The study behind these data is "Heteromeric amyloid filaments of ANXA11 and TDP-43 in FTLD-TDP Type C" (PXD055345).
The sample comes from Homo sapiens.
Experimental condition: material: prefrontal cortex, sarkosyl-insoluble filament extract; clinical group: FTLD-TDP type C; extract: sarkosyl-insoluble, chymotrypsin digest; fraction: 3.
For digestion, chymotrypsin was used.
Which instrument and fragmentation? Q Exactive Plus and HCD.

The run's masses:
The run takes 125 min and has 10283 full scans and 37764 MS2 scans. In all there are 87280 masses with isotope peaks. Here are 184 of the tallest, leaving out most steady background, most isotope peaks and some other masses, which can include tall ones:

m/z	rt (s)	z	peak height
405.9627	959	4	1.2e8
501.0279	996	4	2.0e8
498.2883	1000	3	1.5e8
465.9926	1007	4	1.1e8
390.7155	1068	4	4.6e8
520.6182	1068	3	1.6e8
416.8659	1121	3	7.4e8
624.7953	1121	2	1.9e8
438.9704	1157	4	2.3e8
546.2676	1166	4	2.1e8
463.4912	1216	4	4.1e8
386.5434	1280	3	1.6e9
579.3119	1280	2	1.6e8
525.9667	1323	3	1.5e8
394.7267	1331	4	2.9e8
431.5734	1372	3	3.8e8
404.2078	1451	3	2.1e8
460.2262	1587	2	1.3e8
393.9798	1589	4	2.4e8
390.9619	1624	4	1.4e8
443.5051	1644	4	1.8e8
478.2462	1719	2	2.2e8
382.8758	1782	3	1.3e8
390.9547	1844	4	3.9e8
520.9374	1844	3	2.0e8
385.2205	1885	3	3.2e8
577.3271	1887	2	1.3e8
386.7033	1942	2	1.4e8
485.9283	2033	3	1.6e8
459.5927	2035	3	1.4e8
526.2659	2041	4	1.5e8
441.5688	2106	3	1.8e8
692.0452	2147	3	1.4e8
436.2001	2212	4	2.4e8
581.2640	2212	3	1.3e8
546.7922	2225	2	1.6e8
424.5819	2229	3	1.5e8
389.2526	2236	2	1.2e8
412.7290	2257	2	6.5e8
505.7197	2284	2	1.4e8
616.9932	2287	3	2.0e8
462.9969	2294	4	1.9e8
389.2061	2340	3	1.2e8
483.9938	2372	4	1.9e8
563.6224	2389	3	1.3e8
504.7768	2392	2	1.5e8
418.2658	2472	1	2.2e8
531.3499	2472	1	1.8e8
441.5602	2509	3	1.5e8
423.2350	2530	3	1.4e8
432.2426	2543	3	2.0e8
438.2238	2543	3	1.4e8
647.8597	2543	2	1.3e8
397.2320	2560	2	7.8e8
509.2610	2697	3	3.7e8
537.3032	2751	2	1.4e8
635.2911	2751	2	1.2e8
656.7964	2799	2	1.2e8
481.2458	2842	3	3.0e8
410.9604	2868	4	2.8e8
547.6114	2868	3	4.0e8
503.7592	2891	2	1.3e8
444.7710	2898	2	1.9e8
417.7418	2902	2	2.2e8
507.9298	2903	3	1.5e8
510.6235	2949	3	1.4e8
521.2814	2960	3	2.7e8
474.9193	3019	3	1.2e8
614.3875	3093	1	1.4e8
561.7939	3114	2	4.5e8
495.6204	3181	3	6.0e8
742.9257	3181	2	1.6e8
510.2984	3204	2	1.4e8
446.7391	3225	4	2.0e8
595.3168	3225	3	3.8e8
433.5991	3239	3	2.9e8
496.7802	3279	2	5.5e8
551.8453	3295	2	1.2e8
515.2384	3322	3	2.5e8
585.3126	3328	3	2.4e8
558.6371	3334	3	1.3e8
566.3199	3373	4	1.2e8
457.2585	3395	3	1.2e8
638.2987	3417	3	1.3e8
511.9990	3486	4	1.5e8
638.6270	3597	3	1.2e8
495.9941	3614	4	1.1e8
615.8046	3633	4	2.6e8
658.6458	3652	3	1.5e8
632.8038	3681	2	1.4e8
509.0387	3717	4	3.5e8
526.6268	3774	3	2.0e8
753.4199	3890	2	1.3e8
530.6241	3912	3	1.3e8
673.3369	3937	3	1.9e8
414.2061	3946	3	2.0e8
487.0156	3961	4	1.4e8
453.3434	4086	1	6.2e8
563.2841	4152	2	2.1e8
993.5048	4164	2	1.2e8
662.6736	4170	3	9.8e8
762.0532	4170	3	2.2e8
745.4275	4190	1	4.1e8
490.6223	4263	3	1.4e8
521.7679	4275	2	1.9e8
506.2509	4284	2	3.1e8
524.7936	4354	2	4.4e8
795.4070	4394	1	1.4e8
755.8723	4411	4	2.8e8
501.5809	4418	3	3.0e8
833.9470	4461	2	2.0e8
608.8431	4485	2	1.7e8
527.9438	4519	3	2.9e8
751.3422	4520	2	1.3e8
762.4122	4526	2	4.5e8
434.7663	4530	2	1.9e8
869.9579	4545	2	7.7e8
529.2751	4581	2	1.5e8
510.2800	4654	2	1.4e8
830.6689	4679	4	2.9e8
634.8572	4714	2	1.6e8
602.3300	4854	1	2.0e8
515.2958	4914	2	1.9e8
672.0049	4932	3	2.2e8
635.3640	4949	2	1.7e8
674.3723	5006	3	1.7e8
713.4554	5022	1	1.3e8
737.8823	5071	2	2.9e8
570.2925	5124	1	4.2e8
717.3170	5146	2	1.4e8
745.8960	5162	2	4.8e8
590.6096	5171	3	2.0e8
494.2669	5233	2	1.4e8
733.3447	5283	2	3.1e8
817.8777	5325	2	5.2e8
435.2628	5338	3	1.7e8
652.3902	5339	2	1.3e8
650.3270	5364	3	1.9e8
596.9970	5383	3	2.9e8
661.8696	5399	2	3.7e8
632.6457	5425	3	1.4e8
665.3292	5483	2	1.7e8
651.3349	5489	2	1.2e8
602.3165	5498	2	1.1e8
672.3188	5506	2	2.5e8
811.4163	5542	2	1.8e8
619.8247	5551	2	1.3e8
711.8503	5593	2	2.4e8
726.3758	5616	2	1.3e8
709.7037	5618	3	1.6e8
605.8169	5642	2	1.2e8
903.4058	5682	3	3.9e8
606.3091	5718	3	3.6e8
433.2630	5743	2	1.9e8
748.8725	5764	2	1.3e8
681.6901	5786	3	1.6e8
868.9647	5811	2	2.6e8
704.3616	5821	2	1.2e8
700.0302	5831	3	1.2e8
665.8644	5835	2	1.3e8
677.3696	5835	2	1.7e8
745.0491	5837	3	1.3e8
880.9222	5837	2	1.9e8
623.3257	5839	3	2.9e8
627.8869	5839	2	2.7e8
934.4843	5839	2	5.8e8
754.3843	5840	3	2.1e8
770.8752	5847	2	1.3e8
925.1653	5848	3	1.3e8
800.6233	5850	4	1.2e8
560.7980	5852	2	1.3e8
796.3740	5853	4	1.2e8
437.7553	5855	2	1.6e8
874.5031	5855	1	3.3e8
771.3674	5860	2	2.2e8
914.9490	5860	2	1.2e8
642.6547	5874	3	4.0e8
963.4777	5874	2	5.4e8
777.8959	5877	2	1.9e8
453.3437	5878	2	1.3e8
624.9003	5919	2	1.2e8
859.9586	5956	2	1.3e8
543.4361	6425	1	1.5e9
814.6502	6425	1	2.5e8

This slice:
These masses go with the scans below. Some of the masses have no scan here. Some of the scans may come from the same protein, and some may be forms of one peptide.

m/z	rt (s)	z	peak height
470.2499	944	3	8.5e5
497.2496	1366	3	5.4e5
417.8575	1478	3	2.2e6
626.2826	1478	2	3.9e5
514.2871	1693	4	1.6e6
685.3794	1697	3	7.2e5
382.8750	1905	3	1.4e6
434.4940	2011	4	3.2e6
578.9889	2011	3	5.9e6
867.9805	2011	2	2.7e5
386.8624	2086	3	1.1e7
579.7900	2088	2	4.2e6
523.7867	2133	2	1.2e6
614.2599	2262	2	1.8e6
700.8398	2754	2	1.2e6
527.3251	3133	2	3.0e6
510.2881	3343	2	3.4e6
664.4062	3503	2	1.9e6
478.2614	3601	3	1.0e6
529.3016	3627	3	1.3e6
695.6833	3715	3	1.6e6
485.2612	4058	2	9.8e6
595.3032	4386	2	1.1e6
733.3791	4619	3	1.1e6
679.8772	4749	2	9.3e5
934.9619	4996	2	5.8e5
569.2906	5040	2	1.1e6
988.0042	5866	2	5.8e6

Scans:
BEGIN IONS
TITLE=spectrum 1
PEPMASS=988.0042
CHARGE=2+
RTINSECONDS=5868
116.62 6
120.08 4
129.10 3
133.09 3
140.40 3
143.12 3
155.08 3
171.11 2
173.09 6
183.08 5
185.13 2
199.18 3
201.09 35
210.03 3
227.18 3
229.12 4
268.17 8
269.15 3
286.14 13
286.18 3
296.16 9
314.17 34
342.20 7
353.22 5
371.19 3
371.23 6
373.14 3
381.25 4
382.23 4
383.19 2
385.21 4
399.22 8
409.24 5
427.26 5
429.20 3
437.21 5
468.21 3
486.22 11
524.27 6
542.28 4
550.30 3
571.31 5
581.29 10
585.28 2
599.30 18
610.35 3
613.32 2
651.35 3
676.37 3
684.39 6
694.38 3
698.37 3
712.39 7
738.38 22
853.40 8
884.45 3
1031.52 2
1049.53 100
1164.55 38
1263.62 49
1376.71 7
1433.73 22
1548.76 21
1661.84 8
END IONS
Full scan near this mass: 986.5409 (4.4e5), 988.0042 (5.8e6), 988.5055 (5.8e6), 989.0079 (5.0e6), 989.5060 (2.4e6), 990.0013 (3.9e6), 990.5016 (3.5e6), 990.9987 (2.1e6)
Marked peaks:
  437.21 y(3) +RDF
  550.30 y(4) +L
  651.35 y(5) +T
  738.38 y(6) +S
  853.40 y(7) +D
  1049.53 y(9) +PV
  1164.55 y(10) +D
  1263.62 y(11) +V
  1376.71 y(12) +I
  1433.73 y(13) +G
  1548.76 y(14) +D
  1661.84 y(15) +L
  201.09 b(2) +EA
  314.17 b(3) +I
  427.26 b(4) +L
  542.28 b(5) +D
  599.30 b(6) +G
  712.39 b(7) +I
  1031.52 y(9)-H2O
  183.08 b(2)-H2O
  296.16 b(3)-H2O
  409.24 b(4)-H2O
  524.27 b(5)-H2O
  581.29 b(6)-H2O
  694.38 b(7)-H2O
  173.09 a(2)
  286.18 a(3)
  571.31 a(6)
  684.39 a(7)
  143.12 internal-GI-CO
  171.11 internal-GI
  185.13 internal-AI
  199.18 internal-IL-CO
  227.18 internal-IL
  229.12 internal-LD
  286.14 internal-LDG
  342.20 internal-ILD
  385.21 internal-DGIV
  399.22 internal-ILDG
  613.32 internal-PVDSTL
  120.08 imm(F)
Proposed peptide: EAILDGIVDPVDSTLRDF [almost certain, 99%]

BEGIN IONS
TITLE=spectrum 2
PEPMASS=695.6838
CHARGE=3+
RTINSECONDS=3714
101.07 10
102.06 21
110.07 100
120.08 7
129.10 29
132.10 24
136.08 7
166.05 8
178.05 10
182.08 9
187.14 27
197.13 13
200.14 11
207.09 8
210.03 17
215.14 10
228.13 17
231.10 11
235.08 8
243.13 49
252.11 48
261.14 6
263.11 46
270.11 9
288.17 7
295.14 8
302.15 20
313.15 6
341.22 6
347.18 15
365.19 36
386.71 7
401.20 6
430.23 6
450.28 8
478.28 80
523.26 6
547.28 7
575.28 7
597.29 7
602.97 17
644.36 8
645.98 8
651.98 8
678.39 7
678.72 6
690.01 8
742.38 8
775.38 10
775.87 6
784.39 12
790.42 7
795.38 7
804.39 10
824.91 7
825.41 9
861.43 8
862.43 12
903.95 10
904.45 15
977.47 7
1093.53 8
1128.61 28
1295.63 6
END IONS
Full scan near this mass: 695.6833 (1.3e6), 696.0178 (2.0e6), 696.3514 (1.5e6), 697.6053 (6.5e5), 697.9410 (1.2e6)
Marked peaks:
  132.10 y(1) +L
  261.14 y(2) +E
  1295.63 y(12)
  804.39 y(15)²⁺ +PSQ
  252.11 b(2) +HN
  365.19 b(3) +I
  478.28 b(4) +L
  288.17 b(5)²⁺ +P
  790.42 b(7) +SQ
  1093.53 b(10) +STD
  784.39 b(14)²⁺
  862.43 b(16)²⁺ +VG
  977.47 b(18)²⁺ +TE
  243.13 y(2)-H2O
  401.20 y(4)-H2O
  861.43 y(8)-H2O
  795.38 y(15)-H2O²⁺
  235.08 b(2)-NH3
  347.18 b(3)-H2O
  644.36 b(6)-H2O
  386.71 b(7)-H2O²⁺
  430.23 b(8)-H2O²⁺
  775.38 b(14)-H2O²⁺
  775.87 b(14)-NH3²⁺
  824.91 b(15)-H2O²⁺
  825.41 b(15)-NH3²⁺
  903.95 b(17)-H2O²⁺
  904.45 b(17)-NH3²⁺
  450.28 a(4)
  690.01 precursor-NH3³⁺
  200.14 internal-NI-CO
  228.13 internal-NI
  231.10 internal-TE
  295.14 internal-PSQ-H2O
  313.15 internal-PSQ
  341.22 internal-NIL
  101.07 imm(Q)
  102.06 imm(E)
  110.07 imm(H)
Proposed peptide: HNILPSQSTDLHHSVGTEL [almost certain, 99%]

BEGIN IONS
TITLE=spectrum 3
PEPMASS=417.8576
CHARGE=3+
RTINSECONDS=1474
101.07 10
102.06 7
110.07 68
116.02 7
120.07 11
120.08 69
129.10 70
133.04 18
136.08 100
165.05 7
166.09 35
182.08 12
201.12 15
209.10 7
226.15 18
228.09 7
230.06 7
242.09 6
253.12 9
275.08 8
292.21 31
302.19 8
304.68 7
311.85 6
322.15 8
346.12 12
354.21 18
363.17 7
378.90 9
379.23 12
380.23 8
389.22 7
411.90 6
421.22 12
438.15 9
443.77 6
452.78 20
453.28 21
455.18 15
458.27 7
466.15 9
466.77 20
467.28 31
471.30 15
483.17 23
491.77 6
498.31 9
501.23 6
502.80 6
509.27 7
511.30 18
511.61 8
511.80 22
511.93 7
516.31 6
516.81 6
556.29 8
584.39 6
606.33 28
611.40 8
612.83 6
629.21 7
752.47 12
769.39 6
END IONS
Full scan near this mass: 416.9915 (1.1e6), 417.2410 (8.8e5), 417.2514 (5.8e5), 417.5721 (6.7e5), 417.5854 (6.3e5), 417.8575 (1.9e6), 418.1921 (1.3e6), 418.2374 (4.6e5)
Marked peaks:
  166.09 y(1) +F
  253.12 y(2) +S
  509.27 y(4) +KQ
  606.33 y(5) +P
  769.39 y(6) +Y
  275.08 b(2) +C[Carbamidomethyl]N
  346.12 b(3) +A
  483.17 b(4) +H
  242.09 b(4)²⁺
  363.17 y(3)-H2O
  466.15 b(4)-NH3
  629.21 b(5)-NH3
  133.04 a(1)
  455.18 a(4)
  209.10 internal-AH
  226.15 internal-PK
  354.21 internal-PKQ
  389.22 internal-YPK
  101.07 imm(Q)
  110.07 imm(H)
  120.08 imm(F)
  136.08 imm(Y)
Proposed peptide: C[Carbamidomethyl]NAHYPKQSF [almost certain, 99%]

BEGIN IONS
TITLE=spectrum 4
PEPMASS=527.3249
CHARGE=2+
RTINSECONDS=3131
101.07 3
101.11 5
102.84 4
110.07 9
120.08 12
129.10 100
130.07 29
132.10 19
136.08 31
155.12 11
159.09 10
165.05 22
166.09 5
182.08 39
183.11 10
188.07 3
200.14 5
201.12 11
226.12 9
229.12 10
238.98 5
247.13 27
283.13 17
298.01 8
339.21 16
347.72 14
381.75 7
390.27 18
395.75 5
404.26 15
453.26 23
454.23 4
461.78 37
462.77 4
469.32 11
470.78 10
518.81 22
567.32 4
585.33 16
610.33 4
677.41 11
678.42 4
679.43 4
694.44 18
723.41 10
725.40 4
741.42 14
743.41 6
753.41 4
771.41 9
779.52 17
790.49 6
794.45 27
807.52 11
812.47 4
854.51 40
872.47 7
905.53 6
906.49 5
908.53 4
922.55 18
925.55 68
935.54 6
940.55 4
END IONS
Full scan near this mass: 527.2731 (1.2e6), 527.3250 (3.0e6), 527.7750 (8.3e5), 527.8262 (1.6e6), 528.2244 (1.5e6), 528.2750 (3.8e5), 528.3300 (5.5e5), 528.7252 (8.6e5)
Marked peaks:
  132.10 y(1) +L
  247.13 y(2) +D
  741.42 y(6)
  854.51 y(7) +I
  925.55 y(8) +A
  200.14 b(2) +KA
  469.32 b(4) +IR
  694.44 b(6) +PQ
  347.72 b(6)²⁺
  807.52 b(7) +I
  404.26 b(7)²⁺
  922.55 b(8) +D
  461.78 b(8)²⁺
  229.12 y(2)-H2O
  567.32 y(5)-H2O
  723.41 y(6)-H2O
  908.53 y(8)-NH3
  183.11 b(2)-NH3
  677.41 b(6)-NH3
  339.21 b(6)-NH3²⁺
  790.49 b(7)-NH3
  395.75 b(7)-NH3²⁺
  453.26 b(8)-NH3²⁺
  101.11 a(1)
  779.52 a(7)
  518.81 precursor-NH3²⁺
  226.12 internal-PQ
  454.23 internal-PQID
  101.07 imm(Q)
Proposed peptide: KAIRPQIDL [almost certain, 99%]

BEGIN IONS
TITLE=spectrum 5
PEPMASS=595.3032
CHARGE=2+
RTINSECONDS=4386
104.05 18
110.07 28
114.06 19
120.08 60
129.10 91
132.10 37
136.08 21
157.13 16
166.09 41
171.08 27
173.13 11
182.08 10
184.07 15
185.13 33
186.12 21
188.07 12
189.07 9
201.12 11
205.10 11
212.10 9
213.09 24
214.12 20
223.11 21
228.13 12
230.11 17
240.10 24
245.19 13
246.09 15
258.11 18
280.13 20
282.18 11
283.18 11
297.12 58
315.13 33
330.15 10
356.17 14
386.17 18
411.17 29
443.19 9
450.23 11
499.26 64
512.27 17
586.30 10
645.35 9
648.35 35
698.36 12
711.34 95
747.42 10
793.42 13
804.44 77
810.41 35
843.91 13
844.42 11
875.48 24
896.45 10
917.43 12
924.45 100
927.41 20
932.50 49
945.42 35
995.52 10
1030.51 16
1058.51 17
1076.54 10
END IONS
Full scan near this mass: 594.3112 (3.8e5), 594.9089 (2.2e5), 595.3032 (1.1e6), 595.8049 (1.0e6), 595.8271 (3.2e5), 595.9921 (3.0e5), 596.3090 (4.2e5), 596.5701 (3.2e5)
Marked peaks:
  132.10 y(1) +L
  245.19 y(2) +L
  648.35 y(5) +RC[Carbamidomethyl]S
  747.42 y(6) +V
  804.44 y(7) +G
  875.48 y(8) +A
  932.50 y(9) +G
  114.06 b(1) +[Acetyl]-A
  171.08 b(2) +G
  258.11 b(3) +S
  315.13 b(4) +G
  386.17 b(5) +A
  443.19 b(6) +G
  698.36 b(8) +VR
  945.42 b(10) +C[Carbamidomethyl]S
  1058.51 b(11) +L
  240.10 b(3)-H2O
  297.12 b(4)-H2O
  927.41 b(10)-H2O
  230.11 a(3)
  917.43 a(10)
  1030.51 a(11)
  586.30 precursor-H2O²⁺
  228.13 internal-AGV
Proposed peptide: [Acetyl]-AGSGAGVRC[Carbamidomethyl]SLL [almost certain, 99%]
Looks chimeric with: RDLNPDVNVF (2+), giving y(1) 166.09, b(4) 499.26, b(6) 711.34, b(7) 810.41, b(8) 924.45

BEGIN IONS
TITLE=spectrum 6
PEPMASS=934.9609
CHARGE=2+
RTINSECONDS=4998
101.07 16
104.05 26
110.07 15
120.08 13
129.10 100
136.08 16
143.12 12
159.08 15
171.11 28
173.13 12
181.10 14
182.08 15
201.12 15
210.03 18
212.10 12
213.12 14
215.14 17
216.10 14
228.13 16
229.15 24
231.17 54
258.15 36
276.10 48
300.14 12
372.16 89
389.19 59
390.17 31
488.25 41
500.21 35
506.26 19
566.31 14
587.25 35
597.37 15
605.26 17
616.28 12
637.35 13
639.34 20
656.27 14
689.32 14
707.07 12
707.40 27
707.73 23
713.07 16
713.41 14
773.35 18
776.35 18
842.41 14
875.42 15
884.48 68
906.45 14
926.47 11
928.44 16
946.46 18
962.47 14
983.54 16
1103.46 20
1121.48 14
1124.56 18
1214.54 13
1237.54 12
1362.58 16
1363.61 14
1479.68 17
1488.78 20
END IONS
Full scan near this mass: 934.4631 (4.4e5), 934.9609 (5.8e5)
Marked peaks:
  231.17 y(2) +VL
  390.17 b(3) +ELM[Oxidation]
  605.26 b(5) +QS
  1121.48 b(10)
  1479.68 b(13) +KMV
  372.16 b(3)-H2O
  500.21 b(4)-H2O
  587.25 b(5)-H2O
  773.35 b(7)-H2O
  1103.46 b(10)-H2O
  616.28 b(11)-H2O²⁺
  215.14 a(2)
  258.15 internal-VSA
  389.19 internal-LM[Oxidation]Q
  101.07 imm(Q)
  104.05 imm(M)
Proposed peptide: ELM[Oxidation]QSSVDNTKMVSAVL isolated at M+1 [highly likely, 90%]

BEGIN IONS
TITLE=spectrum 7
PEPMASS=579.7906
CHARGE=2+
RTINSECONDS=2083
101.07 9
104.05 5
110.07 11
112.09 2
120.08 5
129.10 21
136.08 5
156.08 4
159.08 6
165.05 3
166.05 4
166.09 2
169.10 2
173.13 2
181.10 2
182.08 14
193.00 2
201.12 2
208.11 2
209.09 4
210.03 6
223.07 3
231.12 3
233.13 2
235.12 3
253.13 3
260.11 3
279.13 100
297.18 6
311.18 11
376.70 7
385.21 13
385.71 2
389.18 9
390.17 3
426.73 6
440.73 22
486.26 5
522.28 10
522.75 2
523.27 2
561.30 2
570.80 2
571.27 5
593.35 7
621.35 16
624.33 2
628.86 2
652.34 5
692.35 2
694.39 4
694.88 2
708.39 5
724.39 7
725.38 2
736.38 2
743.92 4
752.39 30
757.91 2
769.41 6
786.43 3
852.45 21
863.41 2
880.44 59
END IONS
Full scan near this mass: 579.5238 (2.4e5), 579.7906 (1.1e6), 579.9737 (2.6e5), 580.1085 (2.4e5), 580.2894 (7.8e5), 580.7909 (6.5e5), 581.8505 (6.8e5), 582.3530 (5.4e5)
Marked peaks:
  182.08 y(1) +Y
  279.13 y(2) +P
  522.28 b(4)
  621.35 b(5) +V
  311.18 b(5)²⁺
  752.39 b(6) +M
  376.70 b(6)²⁺
  880.44 b(7) +Q
  440.73 b(7)²⁺
  389.18 y(3)-H2O
  390.17 y(3)-NH3
  253.13 b(4)-NH3²⁺
  863.41 b(7)-NH3
  201.12 a(2)
  593.35 a(5)
  724.39 a(6)
  852.45 a(7)
  571.27 precursor-NH3²⁺
  260.11 internal-MQ
  101.07 imm(Q)
  104.05 imm(M)
  110.07 imm(H)
  112.09 imm(R-NH3)
  136.08 imm(Y)
Proposed peptide: IDRHVMQPY [almost certain, 99%]

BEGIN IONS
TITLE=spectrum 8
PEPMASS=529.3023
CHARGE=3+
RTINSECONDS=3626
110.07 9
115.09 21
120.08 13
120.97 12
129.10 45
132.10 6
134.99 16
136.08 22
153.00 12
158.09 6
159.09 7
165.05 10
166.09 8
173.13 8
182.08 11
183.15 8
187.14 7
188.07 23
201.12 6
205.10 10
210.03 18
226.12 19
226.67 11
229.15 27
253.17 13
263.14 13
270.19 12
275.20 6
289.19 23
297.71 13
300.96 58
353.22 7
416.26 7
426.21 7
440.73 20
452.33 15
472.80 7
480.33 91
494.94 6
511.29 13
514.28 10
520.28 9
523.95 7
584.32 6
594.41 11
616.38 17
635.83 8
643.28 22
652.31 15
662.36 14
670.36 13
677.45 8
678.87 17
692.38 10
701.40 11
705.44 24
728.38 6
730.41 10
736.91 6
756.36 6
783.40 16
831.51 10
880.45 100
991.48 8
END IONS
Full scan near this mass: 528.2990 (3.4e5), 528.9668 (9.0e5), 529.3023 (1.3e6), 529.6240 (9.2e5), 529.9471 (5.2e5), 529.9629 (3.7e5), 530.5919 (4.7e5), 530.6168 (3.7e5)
Marked peaks:
  132.10 y(1) +L
  229.15 y(2) +P
  783.40 y(7)
  880.45 y(8) +P
  440.73 y(8)²⁺
  270.19 b(2) +IR
  480.33 b(4) +PL
  289.19 b(5)²⁺ +P
  705.44 b(6) +Q
  353.22 b(6)²⁺
  678.87 b(12)²⁺
  991.48 y(9)-NH3
  253.17 b(2)-NH3
  670.36 b(12)-NH3²⁺
  452.33 a(4)
  677.45 a(6)
  426.21 internal-PGDR
  652.31 internal-PGDRPE
Proposed peptide: IRPLPQPGDRPEPL isolated at M+1 [almost certain, 99%]

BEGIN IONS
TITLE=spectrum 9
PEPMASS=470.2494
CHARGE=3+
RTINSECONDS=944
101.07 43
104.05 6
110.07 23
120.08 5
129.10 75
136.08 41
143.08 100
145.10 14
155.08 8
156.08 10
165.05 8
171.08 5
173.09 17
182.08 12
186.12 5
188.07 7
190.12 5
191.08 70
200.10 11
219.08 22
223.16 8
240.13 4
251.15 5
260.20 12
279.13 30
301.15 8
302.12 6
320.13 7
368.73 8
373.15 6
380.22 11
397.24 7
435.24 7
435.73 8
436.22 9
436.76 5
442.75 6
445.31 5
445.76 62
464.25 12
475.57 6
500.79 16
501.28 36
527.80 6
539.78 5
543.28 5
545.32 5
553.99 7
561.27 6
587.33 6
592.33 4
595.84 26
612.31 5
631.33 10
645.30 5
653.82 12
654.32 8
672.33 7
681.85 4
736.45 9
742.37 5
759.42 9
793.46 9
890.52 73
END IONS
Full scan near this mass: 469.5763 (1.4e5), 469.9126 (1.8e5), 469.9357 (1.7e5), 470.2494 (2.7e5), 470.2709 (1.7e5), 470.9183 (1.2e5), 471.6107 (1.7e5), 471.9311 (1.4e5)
Marked peaks:
  260.20 y(2) +KL
  445.31 y(4) +GK
  736.45 y(7) +PGH
  368.73 y(7)²⁺
  793.46 y(8) +G
  397.24 y(8)²⁺
  890.52 y(9) +P
  445.76 y(9)²⁺
  545.32 y(11)²⁺ +AQ
  595.84 y(12)²⁺ +T
  219.08 b(2) +SM
  320.13 b(3) +T
  501.28 y(10)-NH3²⁺
  302.12 b(3)-H2O
  373.15 b(4)-H2O
  191.08 a(2)
  464.25 precursor-H2O³⁺
  145.10 internal-TA-CO
  155.08 internal-PG
  173.09 internal-TA
  186.12 internal-GK
  200.10 internal-AQ
  301.15 internal-TAQ
  101.07 imm(Q)
  104.05 imm(M)
  110.07 imm(H)
Proposed peptide: SMTAQPGPGHGKKL [almost certain, 99%]

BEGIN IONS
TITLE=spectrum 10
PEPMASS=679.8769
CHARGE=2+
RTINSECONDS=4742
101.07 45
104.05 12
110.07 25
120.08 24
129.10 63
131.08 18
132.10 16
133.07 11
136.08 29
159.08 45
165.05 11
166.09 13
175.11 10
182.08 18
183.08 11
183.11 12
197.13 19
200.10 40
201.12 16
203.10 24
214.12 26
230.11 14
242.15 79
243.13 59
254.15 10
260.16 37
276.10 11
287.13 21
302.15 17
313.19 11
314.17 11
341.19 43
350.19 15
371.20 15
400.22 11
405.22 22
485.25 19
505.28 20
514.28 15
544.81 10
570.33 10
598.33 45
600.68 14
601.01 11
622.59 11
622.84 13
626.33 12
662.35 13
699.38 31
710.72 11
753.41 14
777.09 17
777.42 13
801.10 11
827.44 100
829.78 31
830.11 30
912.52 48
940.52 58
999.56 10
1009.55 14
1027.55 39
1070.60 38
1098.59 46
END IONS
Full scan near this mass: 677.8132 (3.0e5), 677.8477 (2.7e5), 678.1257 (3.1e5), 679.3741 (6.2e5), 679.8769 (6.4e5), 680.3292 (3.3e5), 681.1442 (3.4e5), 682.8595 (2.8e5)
Marked peaks:
  132.10 y(1) +L
  260.16 y(2) +Q
  371.20 b(3) +RVD
  485.25 b(4) +N
  598.33 b(5) +I
  699.38 b(6) +T
  350.19 b(6)²⁺
  827.44 b(7) +Q
  940.52 b(8) +I
  1027.55 b(9) +S
  514.28 b(9)²⁺
  1098.59 b(10) +A
  242.15 y(2)-H2O
  243.13 y(2)-NH3
  313.19 y(3)-H2O
  400.22 y(4)-H2O
  341.19 b(6)-H2O²⁺
  405.22 b(7)-H2O²⁺
  1009.55 b(9)-H2O
  505.28 b(9)-H2O²⁺
  570.33 a(5)
  912.52 a(8)
  999.56 a(9)
  1070.60 a(10)
  287.13 internal-SAQ
  101.07 imm(Q)
Proposed peptide: RVDNITQISAQL isolated at M+1 [almost certain, 99%]

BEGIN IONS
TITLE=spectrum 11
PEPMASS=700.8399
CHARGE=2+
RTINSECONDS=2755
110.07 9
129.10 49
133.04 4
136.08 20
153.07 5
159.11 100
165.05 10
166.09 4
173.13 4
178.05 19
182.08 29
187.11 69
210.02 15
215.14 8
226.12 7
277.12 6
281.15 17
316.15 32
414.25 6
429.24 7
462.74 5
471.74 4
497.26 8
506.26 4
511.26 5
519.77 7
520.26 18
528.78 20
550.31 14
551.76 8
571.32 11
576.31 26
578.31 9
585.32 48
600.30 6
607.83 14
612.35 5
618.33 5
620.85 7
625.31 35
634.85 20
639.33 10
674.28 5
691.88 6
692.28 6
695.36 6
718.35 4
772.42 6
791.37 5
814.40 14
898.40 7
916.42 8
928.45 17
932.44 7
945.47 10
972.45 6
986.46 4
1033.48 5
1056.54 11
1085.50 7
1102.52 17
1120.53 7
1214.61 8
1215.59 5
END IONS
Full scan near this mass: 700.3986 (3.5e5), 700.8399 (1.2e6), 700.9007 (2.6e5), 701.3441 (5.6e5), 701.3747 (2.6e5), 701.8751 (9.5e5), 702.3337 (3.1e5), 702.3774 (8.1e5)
Marked peaks:
  182.08 y(1) +Y
  281.15 y(2) +V
  972.45 y(8)
  187.11 b(2) +SV
  316.15 b(3) +E
  429.24 b(4) +I
  772.42 b(7) +KNT
  1120.53 b(10) +C[Carbamidomethyl]TS
  1102.52 b(10)-H2O
  551.76 b(10)-H2O²⁺
  159.11 a(2)
  133.04 imm(C(cam))
  136.08 imm(Y)
Proposed peptide: SVEIKNTC[Carbamidomethyl]TSVY [almost certain, 99%]

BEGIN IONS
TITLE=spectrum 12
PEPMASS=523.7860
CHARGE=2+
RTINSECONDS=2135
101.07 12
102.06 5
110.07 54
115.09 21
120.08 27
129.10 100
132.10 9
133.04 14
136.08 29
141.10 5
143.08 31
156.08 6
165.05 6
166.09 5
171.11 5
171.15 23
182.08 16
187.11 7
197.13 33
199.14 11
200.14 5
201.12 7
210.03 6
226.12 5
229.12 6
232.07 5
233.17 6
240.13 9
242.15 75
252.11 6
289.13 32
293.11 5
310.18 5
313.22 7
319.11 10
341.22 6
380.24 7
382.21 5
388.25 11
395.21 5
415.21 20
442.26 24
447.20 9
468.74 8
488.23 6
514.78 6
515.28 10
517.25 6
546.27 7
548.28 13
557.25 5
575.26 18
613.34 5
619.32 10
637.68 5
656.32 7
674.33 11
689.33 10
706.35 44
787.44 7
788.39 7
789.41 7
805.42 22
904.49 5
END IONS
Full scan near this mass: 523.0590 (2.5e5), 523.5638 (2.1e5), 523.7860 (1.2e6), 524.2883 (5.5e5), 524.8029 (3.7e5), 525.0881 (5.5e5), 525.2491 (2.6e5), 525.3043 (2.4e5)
Marked peaks:
  132.10 y(1) +L
  388.25 y(3) +KQ
  548.28 y(4) +C[Carbamidomethyl]
  619.32 y(5) +A
  706.35 y(6) +S
  805.42 y(7) +V
  904.49 y(8) +V
  143.08 b(2) +AA
  242.15 b(3) +V
  341.22 b(4) +V
  689.33 y(6)-NH3
  788.39 y(7)-NH3
  115.09 a(2)
  313.22 a(4)
  514.78 precursor-H2O²⁺
  319.11 internal-SAC[Carbamidomethyl]
  447.20 internal-SAC[Carbamidomethyl]K
  488.23 internal-AC[Carbamidomethyl]KQ
  101.07 imm(Q)
  133.04 imm(C(cam))
Proposed peptide: AAVVSAC[Carbamidomethyl]KQL [almost certain, 99%]

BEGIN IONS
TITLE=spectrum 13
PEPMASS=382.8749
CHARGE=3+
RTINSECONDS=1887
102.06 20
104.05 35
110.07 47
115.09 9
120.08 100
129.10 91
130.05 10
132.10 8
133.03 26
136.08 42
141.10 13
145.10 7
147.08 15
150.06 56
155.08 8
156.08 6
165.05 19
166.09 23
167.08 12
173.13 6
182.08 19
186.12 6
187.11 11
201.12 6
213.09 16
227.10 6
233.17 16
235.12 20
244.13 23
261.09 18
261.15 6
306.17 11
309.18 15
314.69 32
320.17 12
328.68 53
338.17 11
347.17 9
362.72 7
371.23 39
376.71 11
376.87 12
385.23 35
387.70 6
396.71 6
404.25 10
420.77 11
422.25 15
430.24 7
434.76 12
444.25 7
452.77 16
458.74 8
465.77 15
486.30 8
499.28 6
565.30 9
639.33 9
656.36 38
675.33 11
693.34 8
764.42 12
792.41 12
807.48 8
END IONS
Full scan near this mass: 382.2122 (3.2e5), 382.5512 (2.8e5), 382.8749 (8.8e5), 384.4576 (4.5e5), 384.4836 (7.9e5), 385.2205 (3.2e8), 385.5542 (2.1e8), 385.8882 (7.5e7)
Marked peaks:
  150.06 y(1) +M
  186.12 b(2) +KG
  422.25 b(4) +VH
  656.36 b(6) +PH
  328.68 b(6)²⁺
  385.23 b(7)²⁺ +I
  434.76 b(8)²⁺ +V
  499.28 b(9)²⁺ +E
  261.09 y(2)-H2O
  639.33 b(6)-NH3
  320.17 b(6)-NH3²⁺
  376.71 b(7)-NH3²⁺
  376.87 precursor-H2O³⁺
  102.06 imm(E)
  104.05 imm(M)
  110.07 imm(H)
Proposed peptide: KGVHPHIVEM [almost certain, 99%]

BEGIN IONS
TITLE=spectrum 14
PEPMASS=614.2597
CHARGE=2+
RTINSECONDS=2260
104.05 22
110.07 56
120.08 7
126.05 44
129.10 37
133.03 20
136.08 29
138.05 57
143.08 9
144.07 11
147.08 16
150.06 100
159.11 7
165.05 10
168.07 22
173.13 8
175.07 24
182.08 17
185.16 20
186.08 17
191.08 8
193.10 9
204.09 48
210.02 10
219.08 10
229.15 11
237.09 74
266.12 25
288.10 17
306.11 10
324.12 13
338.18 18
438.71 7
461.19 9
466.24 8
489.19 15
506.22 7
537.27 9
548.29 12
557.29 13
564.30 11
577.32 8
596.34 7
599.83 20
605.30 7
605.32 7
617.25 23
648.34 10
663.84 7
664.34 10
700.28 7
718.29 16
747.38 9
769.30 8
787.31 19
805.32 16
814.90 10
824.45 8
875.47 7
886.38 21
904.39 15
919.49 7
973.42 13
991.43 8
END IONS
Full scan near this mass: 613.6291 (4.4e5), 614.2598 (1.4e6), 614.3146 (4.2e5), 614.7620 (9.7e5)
Marked peaks:
  150.06 y(1) +M
  237.09 y(2) +S
  324.12 y(3) +S
  489.19 b(4)
  617.25 b(5) +Q
  718.29 b(6) +T
  805.32 b(7) +S
  904.39 b(8) +V
  991.43 b(9) +S
  219.08 y(2)-H2O
  306.11 y(3)-H2O
  700.28 b(6)-H2O
  787.31 b(7)-H2O
  886.38 b(8)-H2O
  973.42 b(9)-H2O
  193.10 a(2)
  461.19 a(4)
  147.08 internal-SS-CO
  175.07 internal-SS
  266.12 internal-HQ
  104.05 imm(M)
  110.07 imm(H)
  136.08 imm(Y)
Proposed peptide: GYMHQTSVSSM [almost certain, 99%]

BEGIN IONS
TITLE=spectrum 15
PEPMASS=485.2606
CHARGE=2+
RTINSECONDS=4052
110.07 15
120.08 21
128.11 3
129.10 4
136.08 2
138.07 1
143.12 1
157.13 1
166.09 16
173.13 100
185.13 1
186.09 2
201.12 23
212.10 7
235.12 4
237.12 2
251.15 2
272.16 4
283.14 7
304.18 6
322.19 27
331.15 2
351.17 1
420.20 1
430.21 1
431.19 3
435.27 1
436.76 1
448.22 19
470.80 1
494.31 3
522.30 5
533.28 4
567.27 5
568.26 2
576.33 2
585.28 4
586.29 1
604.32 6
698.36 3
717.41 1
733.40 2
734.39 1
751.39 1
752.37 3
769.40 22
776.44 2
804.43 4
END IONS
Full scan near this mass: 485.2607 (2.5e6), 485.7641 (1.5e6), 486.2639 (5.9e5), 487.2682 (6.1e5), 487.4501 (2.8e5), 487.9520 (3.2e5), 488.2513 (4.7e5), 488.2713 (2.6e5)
Marked peaks:
  166.09 y(1) +F
  237.12 y(2) +A
  351.17 y(3) +N
  448.22 y(4) +P
  585.28 y(5) +H
  698.36 y(6) +L
  769.40 y(7) +A
  201.12 b(2) +SL
  272.16 b(3) +A
  522.30 b(5) +LH
  733.40 b(7) +PN
  804.43 b(8) +A
  430.21 y(4)-H2O
  431.19 y(4)-NH3
  752.37 y(7)-NH3
  173.13 a(2)
  494.31 a(5)
  776.44 a(8)
  157.13 internal-LA-CO
  185.13 internal-LA
  186.09 internal-NA
  212.10 internal-PN
  235.12 internal-HP
  251.15 internal-LH
  283.14 internal-PNA
  322.19 internal-ALH
  420.20 internal-HPNA
  435.27 internal-LALH
  110.07 imm(H)
  120.08 imm(F)
Proposed peptide: SLALHPNAF [almost certain, 99%]

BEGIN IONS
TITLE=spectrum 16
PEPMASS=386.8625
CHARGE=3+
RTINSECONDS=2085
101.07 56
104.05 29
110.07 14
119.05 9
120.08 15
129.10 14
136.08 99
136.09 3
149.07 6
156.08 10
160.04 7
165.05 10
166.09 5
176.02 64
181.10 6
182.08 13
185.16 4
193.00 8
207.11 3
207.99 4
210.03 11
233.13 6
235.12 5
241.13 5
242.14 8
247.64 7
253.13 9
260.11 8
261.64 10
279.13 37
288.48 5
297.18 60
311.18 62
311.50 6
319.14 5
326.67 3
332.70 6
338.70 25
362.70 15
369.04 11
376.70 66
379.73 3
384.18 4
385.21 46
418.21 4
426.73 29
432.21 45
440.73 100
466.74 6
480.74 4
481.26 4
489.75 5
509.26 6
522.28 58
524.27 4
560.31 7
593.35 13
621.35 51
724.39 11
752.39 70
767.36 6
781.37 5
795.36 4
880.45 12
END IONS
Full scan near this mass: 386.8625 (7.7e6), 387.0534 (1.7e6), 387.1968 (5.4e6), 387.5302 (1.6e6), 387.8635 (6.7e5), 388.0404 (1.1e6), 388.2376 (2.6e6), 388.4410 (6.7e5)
Same neutral mass as scan 7, in a different charge state and at about the same time. The peaks in common include scan 7's b(5), b(5)²⁺, b(6), b(6)²⁺, b(7), b(7)²⁺, y(1) and y(2).
Marked peaks:
  182.08 y(1) +Y
  279.13 y(2) +P
  522.28 b(4)
  261.64 b(4)²⁺
  621.35 b(5) +V
  311.18 b(5)²⁺
  752.39 b(6) +M
  376.70 b(6)²⁺
  880.45 b(7) +Q
  440.73 b(7)²⁺
  253.13 b(4)-NH3²⁺
  432.21 b(7)-NH3²⁺
  480.74 b(8)-NH3²⁺
  593.35 a(5)
  724.39 a(6)
  260.11 internal-MQ
  524.27 internal-RHVM
  101.07 imm(Q)
  104.05 imm(M)
  110.07 imm(H)
  136.08 imm(Y)
Proposed peptide: IDRHVMQPY [almost certain, 99%]

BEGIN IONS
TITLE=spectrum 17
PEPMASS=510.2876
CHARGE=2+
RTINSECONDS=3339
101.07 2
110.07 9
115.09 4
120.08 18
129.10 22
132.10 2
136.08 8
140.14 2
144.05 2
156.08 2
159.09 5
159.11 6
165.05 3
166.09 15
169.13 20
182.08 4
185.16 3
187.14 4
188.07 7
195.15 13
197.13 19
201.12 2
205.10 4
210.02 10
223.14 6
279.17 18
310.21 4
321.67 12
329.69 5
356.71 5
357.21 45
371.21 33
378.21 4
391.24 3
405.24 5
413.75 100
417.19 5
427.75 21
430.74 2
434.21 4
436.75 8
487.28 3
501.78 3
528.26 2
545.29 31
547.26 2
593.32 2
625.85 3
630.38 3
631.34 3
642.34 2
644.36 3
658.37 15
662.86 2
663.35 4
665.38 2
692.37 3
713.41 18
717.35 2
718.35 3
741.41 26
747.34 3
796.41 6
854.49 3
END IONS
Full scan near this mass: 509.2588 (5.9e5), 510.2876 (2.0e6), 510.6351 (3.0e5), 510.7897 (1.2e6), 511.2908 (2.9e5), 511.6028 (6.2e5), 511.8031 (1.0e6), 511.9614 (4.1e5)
Marked peaks:
  166.09 y(1) +F
  279.17 y(2) +I
  417.19 b(3) +REM
  545.29 b(4) +K
  642.34 b(5) +P
  321.67 b(5)²⁺
  741.41 b(6) +V
  371.21 b(6)²⁺
  854.49 b(7) +I
  427.75 b(7)²⁺
  528.26 b(4)-NH3
  713.41 a(6)
  501.78 precursor-NH3²⁺
  310.21 internal-PVI
  120.08 imm(F)
Proposed peptide: REMKPVIF [almost certain, 99%]

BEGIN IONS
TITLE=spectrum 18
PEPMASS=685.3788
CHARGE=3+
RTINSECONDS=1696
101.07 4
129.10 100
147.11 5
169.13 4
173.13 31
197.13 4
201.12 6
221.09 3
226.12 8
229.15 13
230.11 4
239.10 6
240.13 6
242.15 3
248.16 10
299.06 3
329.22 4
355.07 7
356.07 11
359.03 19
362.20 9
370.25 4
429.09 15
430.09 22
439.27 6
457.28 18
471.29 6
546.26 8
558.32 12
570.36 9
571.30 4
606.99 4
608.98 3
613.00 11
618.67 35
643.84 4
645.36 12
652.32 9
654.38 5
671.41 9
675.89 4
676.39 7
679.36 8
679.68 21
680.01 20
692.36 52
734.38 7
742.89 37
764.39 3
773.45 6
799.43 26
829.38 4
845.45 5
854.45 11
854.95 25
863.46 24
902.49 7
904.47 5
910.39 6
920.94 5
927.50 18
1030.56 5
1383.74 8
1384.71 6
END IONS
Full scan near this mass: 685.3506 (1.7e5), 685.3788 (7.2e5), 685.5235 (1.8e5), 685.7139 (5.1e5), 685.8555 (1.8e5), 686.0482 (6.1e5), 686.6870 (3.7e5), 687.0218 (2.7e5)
Marked peaks:
  147.11 y(1) +K
  248.16 y(2) +T
  362.20 y(3) +N
  558.32 y(5) +PV
  645.36 y(6) +S
  773.45 y(7) +K
  902.49 y(8) +E
  1030.56 y(9) +Q
  643.84 y(11)²⁺ +QQ
  1383.74 y(12) +P
  692.36 y(12)²⁺
  742.89 y(13)²⁺ +T
  799.43 y(14)²⁺ +I
  863.46 y(15)²⁺ +Q
  927.50 y(16)²⁺ +K
  618.67 y(16)³⁺
  201.12 b(2) +SI
  329.22 b(3) +K
  457.28 b(4) +Q
  570.36 b(5) +I
  671.41 b(6) +T
  129.10 y(1)-H2O
  571.30 y(10)-NH3²⁺
  734.38 y(13)-NH3²⁺
  854.45 y(15)-H2O²⁺
  854.95 y(15)-NH3²⁺
  439.27 b(4)-H2O
  654.38 b(6)-NH3
  173.13 a(2)
  169.13 internal-PV-CO
  197.13 internal-PV
  226.12 internal-PQ
  242.15 internal-QI
  370.25 internal-IKQ
  471.29 internal-KQIT
  101.07 imm(Q)
Proposed peptide: SIKQITPQQQEKSPVNTK [almost certain, 99%]

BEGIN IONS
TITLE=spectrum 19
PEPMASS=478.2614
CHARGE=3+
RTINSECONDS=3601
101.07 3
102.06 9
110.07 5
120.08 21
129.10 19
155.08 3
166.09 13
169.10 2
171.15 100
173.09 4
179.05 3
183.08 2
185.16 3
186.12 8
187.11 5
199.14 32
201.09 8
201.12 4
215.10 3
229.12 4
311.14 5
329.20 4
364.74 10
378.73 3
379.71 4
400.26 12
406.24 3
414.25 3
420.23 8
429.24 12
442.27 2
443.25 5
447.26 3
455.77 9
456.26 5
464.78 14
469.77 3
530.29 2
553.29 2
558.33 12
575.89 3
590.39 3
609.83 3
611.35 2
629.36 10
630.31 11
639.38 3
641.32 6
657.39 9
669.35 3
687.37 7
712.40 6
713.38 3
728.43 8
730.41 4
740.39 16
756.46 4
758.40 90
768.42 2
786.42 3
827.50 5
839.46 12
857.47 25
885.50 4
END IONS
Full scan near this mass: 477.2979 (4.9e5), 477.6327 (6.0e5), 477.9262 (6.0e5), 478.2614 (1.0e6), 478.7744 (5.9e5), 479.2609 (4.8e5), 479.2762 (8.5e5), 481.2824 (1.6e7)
Marked peaks:
  553.29 y(9)²⁺
  609.83 y(10)²⁺ +L
  229.12 y(2)-NH3
  186.12 a(2)
  102.06 imm(E)
Proposed peptide: NVLVDKETRMNL isolated at M+1 [about even, 40%]

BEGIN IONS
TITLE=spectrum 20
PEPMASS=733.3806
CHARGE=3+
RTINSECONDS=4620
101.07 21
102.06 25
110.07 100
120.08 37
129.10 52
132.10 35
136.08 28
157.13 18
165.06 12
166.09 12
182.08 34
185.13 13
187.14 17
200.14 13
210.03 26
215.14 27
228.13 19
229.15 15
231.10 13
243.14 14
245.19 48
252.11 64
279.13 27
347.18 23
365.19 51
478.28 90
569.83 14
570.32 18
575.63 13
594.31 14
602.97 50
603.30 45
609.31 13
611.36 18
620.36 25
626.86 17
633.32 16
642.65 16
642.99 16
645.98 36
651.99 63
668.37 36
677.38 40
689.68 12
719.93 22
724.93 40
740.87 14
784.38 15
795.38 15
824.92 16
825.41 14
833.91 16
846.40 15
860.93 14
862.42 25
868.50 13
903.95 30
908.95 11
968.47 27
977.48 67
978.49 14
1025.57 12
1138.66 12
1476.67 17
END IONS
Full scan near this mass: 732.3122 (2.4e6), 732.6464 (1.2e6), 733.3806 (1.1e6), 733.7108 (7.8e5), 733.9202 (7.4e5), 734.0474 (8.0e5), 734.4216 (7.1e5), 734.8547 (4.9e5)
Against scan 2, the neutral mass is about 113.09 Da heavier. The peaks in common include scan 2's b(2), b(3), b(4), b(14)²⁺, b(16)²⁺, b(18)²⁺ and y(1). Shifted by that mass, divided by the ion's charge: that scan's y(15)²⁺ to 860.93 (y(16)²⁺ here).
Marked peaks:
  132.10 y(1) +L
  245.19 y(2) +L
  860.93 y(16)²⁺
  252.11 b(2) +HN
  365.19 b(3) +I
  478.28 b(4) +L
  978.49 b(9)
  740.87 b(13)²⁺
  784.38 b(14)²⁺ +S
  833.91 b(15)²⁺ +V
  862.42 b(16)²⁺ +G
  977.48 b(18)²⁺ +TE
  908.95 y(17)-NH3²⁺
  347.18 b(3)-H2O
  824.92 b(15)-H2O²⁺
  825.41 b(15)-NH3²⁺
  903.95 b(17)-H2O²⁺
  968.47 b(18)-H2O²⁺
  101.07 imm(Q)
  102.06 imm(E)
  110.07 imm(H)
Proposed peptide: HNILPSQSTDLHHSVGTELL [almost certain, 99%]

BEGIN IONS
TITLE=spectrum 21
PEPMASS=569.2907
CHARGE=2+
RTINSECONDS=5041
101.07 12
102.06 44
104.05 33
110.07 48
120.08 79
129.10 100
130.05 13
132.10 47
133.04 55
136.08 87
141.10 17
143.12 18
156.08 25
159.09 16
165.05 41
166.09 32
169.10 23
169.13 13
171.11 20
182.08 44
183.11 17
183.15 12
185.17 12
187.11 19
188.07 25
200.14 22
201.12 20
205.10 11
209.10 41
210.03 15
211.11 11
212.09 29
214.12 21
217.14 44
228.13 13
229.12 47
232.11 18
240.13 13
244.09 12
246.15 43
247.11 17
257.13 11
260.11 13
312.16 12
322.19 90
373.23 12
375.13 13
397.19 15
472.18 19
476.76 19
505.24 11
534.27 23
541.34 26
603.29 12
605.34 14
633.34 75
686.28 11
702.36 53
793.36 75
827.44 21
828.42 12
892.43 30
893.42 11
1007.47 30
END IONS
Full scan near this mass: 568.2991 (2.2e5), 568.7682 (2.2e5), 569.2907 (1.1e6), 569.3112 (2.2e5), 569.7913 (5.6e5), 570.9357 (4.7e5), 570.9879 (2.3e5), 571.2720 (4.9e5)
Marked peaks:
  132.10 y(1) +L
  246.15 y(2) +N
  505.24 y(4) +C[Carbamidomethyl]V
  209.10 b(2) +AH
  322.19 b(3) +L
  534.27 b(5) +PD
  633.34 b(6) +V
  793.36 b(7) +C[Carbamidomethyl]
  397.19 b(7)²⁺
  892.43 b(8) +V
  228.13 y(2)-H2O
  229.12 y(2)-NH3
  605.34 a(6)
  312.16 internal-PDV
  375.13 internal-DVC[Carbamidomethyl]
  472.18 internal-PDVC[Carbamidomethyl]
  110.07 imm(H)
  133.04 imm(C(cam))
Proposed peptide: AHLPDVC[Carbamidomethyl]VNL [almost certain, 99%]

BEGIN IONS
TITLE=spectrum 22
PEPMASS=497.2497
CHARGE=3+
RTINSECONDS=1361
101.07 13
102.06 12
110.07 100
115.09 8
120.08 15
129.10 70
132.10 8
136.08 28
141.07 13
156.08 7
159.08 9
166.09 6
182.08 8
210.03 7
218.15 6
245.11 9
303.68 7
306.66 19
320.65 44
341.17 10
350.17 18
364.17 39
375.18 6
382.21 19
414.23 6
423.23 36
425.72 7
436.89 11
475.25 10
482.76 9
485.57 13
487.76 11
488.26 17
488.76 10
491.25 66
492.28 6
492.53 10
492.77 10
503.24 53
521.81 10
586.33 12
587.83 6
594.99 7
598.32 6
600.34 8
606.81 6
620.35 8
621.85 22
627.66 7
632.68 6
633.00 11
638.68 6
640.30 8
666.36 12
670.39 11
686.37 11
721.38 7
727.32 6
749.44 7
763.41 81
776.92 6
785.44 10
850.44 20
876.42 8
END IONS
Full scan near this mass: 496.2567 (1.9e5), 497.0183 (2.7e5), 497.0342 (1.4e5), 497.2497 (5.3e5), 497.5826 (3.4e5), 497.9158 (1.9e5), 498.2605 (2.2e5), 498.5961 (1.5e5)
Marked peaks:
  182.08 y(1) +Y
  666.36 y(5)
  763.41 y(6) +P
  382.21 y(6)²⁺
  850.44 y(7) +S
  425.72 y(7)²⁺
  375.18 b(3) +RSM
  503.24 b(4) +Q
  640.30 b(5) +H
  320.65 b(5)²⁺
  727.32 b(6) +S
  364.17 b(6)²⁺
  475.25 a(4)
  491.25 precursor-H2O³⁺
  101.07 imm(Q)
  110.07 imm(H)
  136.08 imm(Y)
Proposed peptide: RSMQHSPNLRTY [almost certain, 99%]

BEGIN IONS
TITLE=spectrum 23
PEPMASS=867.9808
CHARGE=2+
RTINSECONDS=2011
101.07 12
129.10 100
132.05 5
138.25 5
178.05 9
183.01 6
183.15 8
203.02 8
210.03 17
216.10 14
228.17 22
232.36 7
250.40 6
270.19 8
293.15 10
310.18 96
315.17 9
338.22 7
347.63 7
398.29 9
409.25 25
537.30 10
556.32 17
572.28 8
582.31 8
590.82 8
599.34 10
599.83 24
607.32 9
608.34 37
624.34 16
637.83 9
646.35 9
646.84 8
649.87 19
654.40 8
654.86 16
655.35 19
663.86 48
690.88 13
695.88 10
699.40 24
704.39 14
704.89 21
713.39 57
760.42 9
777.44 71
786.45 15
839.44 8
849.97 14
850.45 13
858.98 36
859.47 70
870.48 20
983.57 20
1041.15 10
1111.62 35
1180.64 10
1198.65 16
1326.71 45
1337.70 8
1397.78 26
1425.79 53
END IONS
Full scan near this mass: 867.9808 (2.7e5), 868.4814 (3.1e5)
Marked peaks:
  310.18 y(2) +KY
  409.25 y(3) +V
  537.30 y(4) +Q
  624.34 y(5) +S
  270.19 b(2) +RL
  398.29 b(3) +K
  654.40 b(5) +QQ
  870.48 b(7) +SE
  983.57 b(8) +L
  1111.62 b(9) +Q
  556.32 b(9)²⁺
  1198.65 b(10) +S
  599.83 b(10)²⁺
  1326.71 b(11) +Q
  663.86 b(11)²⁺
  1425.79 b(12) +V
  713.39 b(12)²⁺
  777.44 b(13)²⁺ +K
  293.15 y(2)-NH3
  607.32 y(5)-NH3
  1180.64 b(10)-H2O
  590.82 b(10)-H2O²⁺
  654.86 b(11)-H2O²⁺
  655.35 b(11)-NH3²⁺
  704.39 b(12)-H2O²⁺
  704.89 b(12)-NH3²⁺
  858.98 precursor-H2O²⁺
  859.47 precursor-NH3²⁺
  216.10 internal-QS
  228.17 internal-VK
  315.17 internal-SQV
  101.07 imm(Q)
Proposed peptide: RLKQQSELQSQVKY [almost certain, 99%]

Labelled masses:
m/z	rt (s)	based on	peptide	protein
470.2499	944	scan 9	SMTAQPGPGHGKKL	PIP5K1C
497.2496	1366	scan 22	RSMQHSPNLRTY	NEBL (or a close relative)
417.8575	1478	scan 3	C[Carbamidomethyl]NAHYPKQSF	NEBL (or a close relative)
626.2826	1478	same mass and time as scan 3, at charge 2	C[Carbamidomethyl]NAHYPKQSF	NEBL (or a close relative)
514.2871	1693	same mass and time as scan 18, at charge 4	SIKQITPQQQEKSPVNTK	PRKDC
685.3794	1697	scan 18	SIKQITPQQQEKSPVNTK	PRKDC
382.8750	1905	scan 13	KGVHPHIVEM	NEBL (or a close relative)
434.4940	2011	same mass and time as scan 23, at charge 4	RLKQQSELQSQVKY	NEBL
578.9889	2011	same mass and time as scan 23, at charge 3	RLKQQSELQSQVKY	NEBL
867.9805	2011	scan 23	RLKQQSELQSQVKY	NEBL
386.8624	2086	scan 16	IDRHVMQPY	PRKDC
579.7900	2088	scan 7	IDRHVMQPY	PRKDC
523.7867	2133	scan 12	AAVVSAC[Carbamidomethyl]KQL	PRKDC
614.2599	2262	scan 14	GYMHQTSVSSM	NEBL (or a close relative)
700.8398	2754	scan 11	SVEIKNTC[Carbamidomethyl]TSVY	PRKDC
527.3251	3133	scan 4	KAIRPQIDL	PRKDC
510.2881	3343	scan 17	REMKPVIF	PRKDC
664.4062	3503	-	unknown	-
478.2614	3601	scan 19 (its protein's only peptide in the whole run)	NVLVDKETRMNL isolated at M+1 (only a guess)	RIMBP2, if the peptide is right (rests on one peptide)
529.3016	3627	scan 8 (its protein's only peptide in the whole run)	IRPLPQPGDRPEPL isolated at M+1	RIMBP2 (rests on one peptide)
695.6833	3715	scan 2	HNILPSQSTDLHHSVGTEL	PRKDC
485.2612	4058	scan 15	SLALHPNAF	PRKDC
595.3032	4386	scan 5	[Acetyl]-AGSGAGVRC[Carbamidomethyl]SLL	PRKDC
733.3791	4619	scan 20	HNILPSQSTDLHHSVGTELL	PRKDC
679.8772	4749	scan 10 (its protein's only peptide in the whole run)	RVDNITQISAQL isolated at M+1	RIMBP2 (rests on one peptide)
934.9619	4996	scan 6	ELM[Oxidation]QSSVDNTKMVSAVL isolated at M+1	PRKDC
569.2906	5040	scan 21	AHLPDVC[Carbamidomethyl]VNL	PRKDC
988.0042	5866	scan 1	EAILDGIVDPVDSTLRDF	PRKDC

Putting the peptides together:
- Scans 1, 2, 4, 5, 6, 7, 11, 12, 15, 16, 17, 18, 20 and 21: 13 peptides of DNA-dependent protein kinase catalytic subunit (PRKDC, P78527). These scans cover residues 2-13, 104-115, 254-262, 780-788, 899-906, 1011-1028, 1040-1057, 1065-1073, 1393-1402, 1449-1458, 1465-1484 and 1581-1597 of its 4128 residues.
- Scans 3, 13, 14, 22 and 23: 5 peptides of Isoform 2 of Nebulette (NEBL, O76041-2). These scans cover residues 53-62, 73-86, 159-168 and 193-215 of its 270 residues. 4 of the peptides could also come from a close relative.
- Scans 8 and 10: 2 peptides of RIMS-binding protein 2 (RIMBP2, O15034). These scans cover residues 118-131 and 398-409 of its 1052 residues. Scan 19 may belong here too.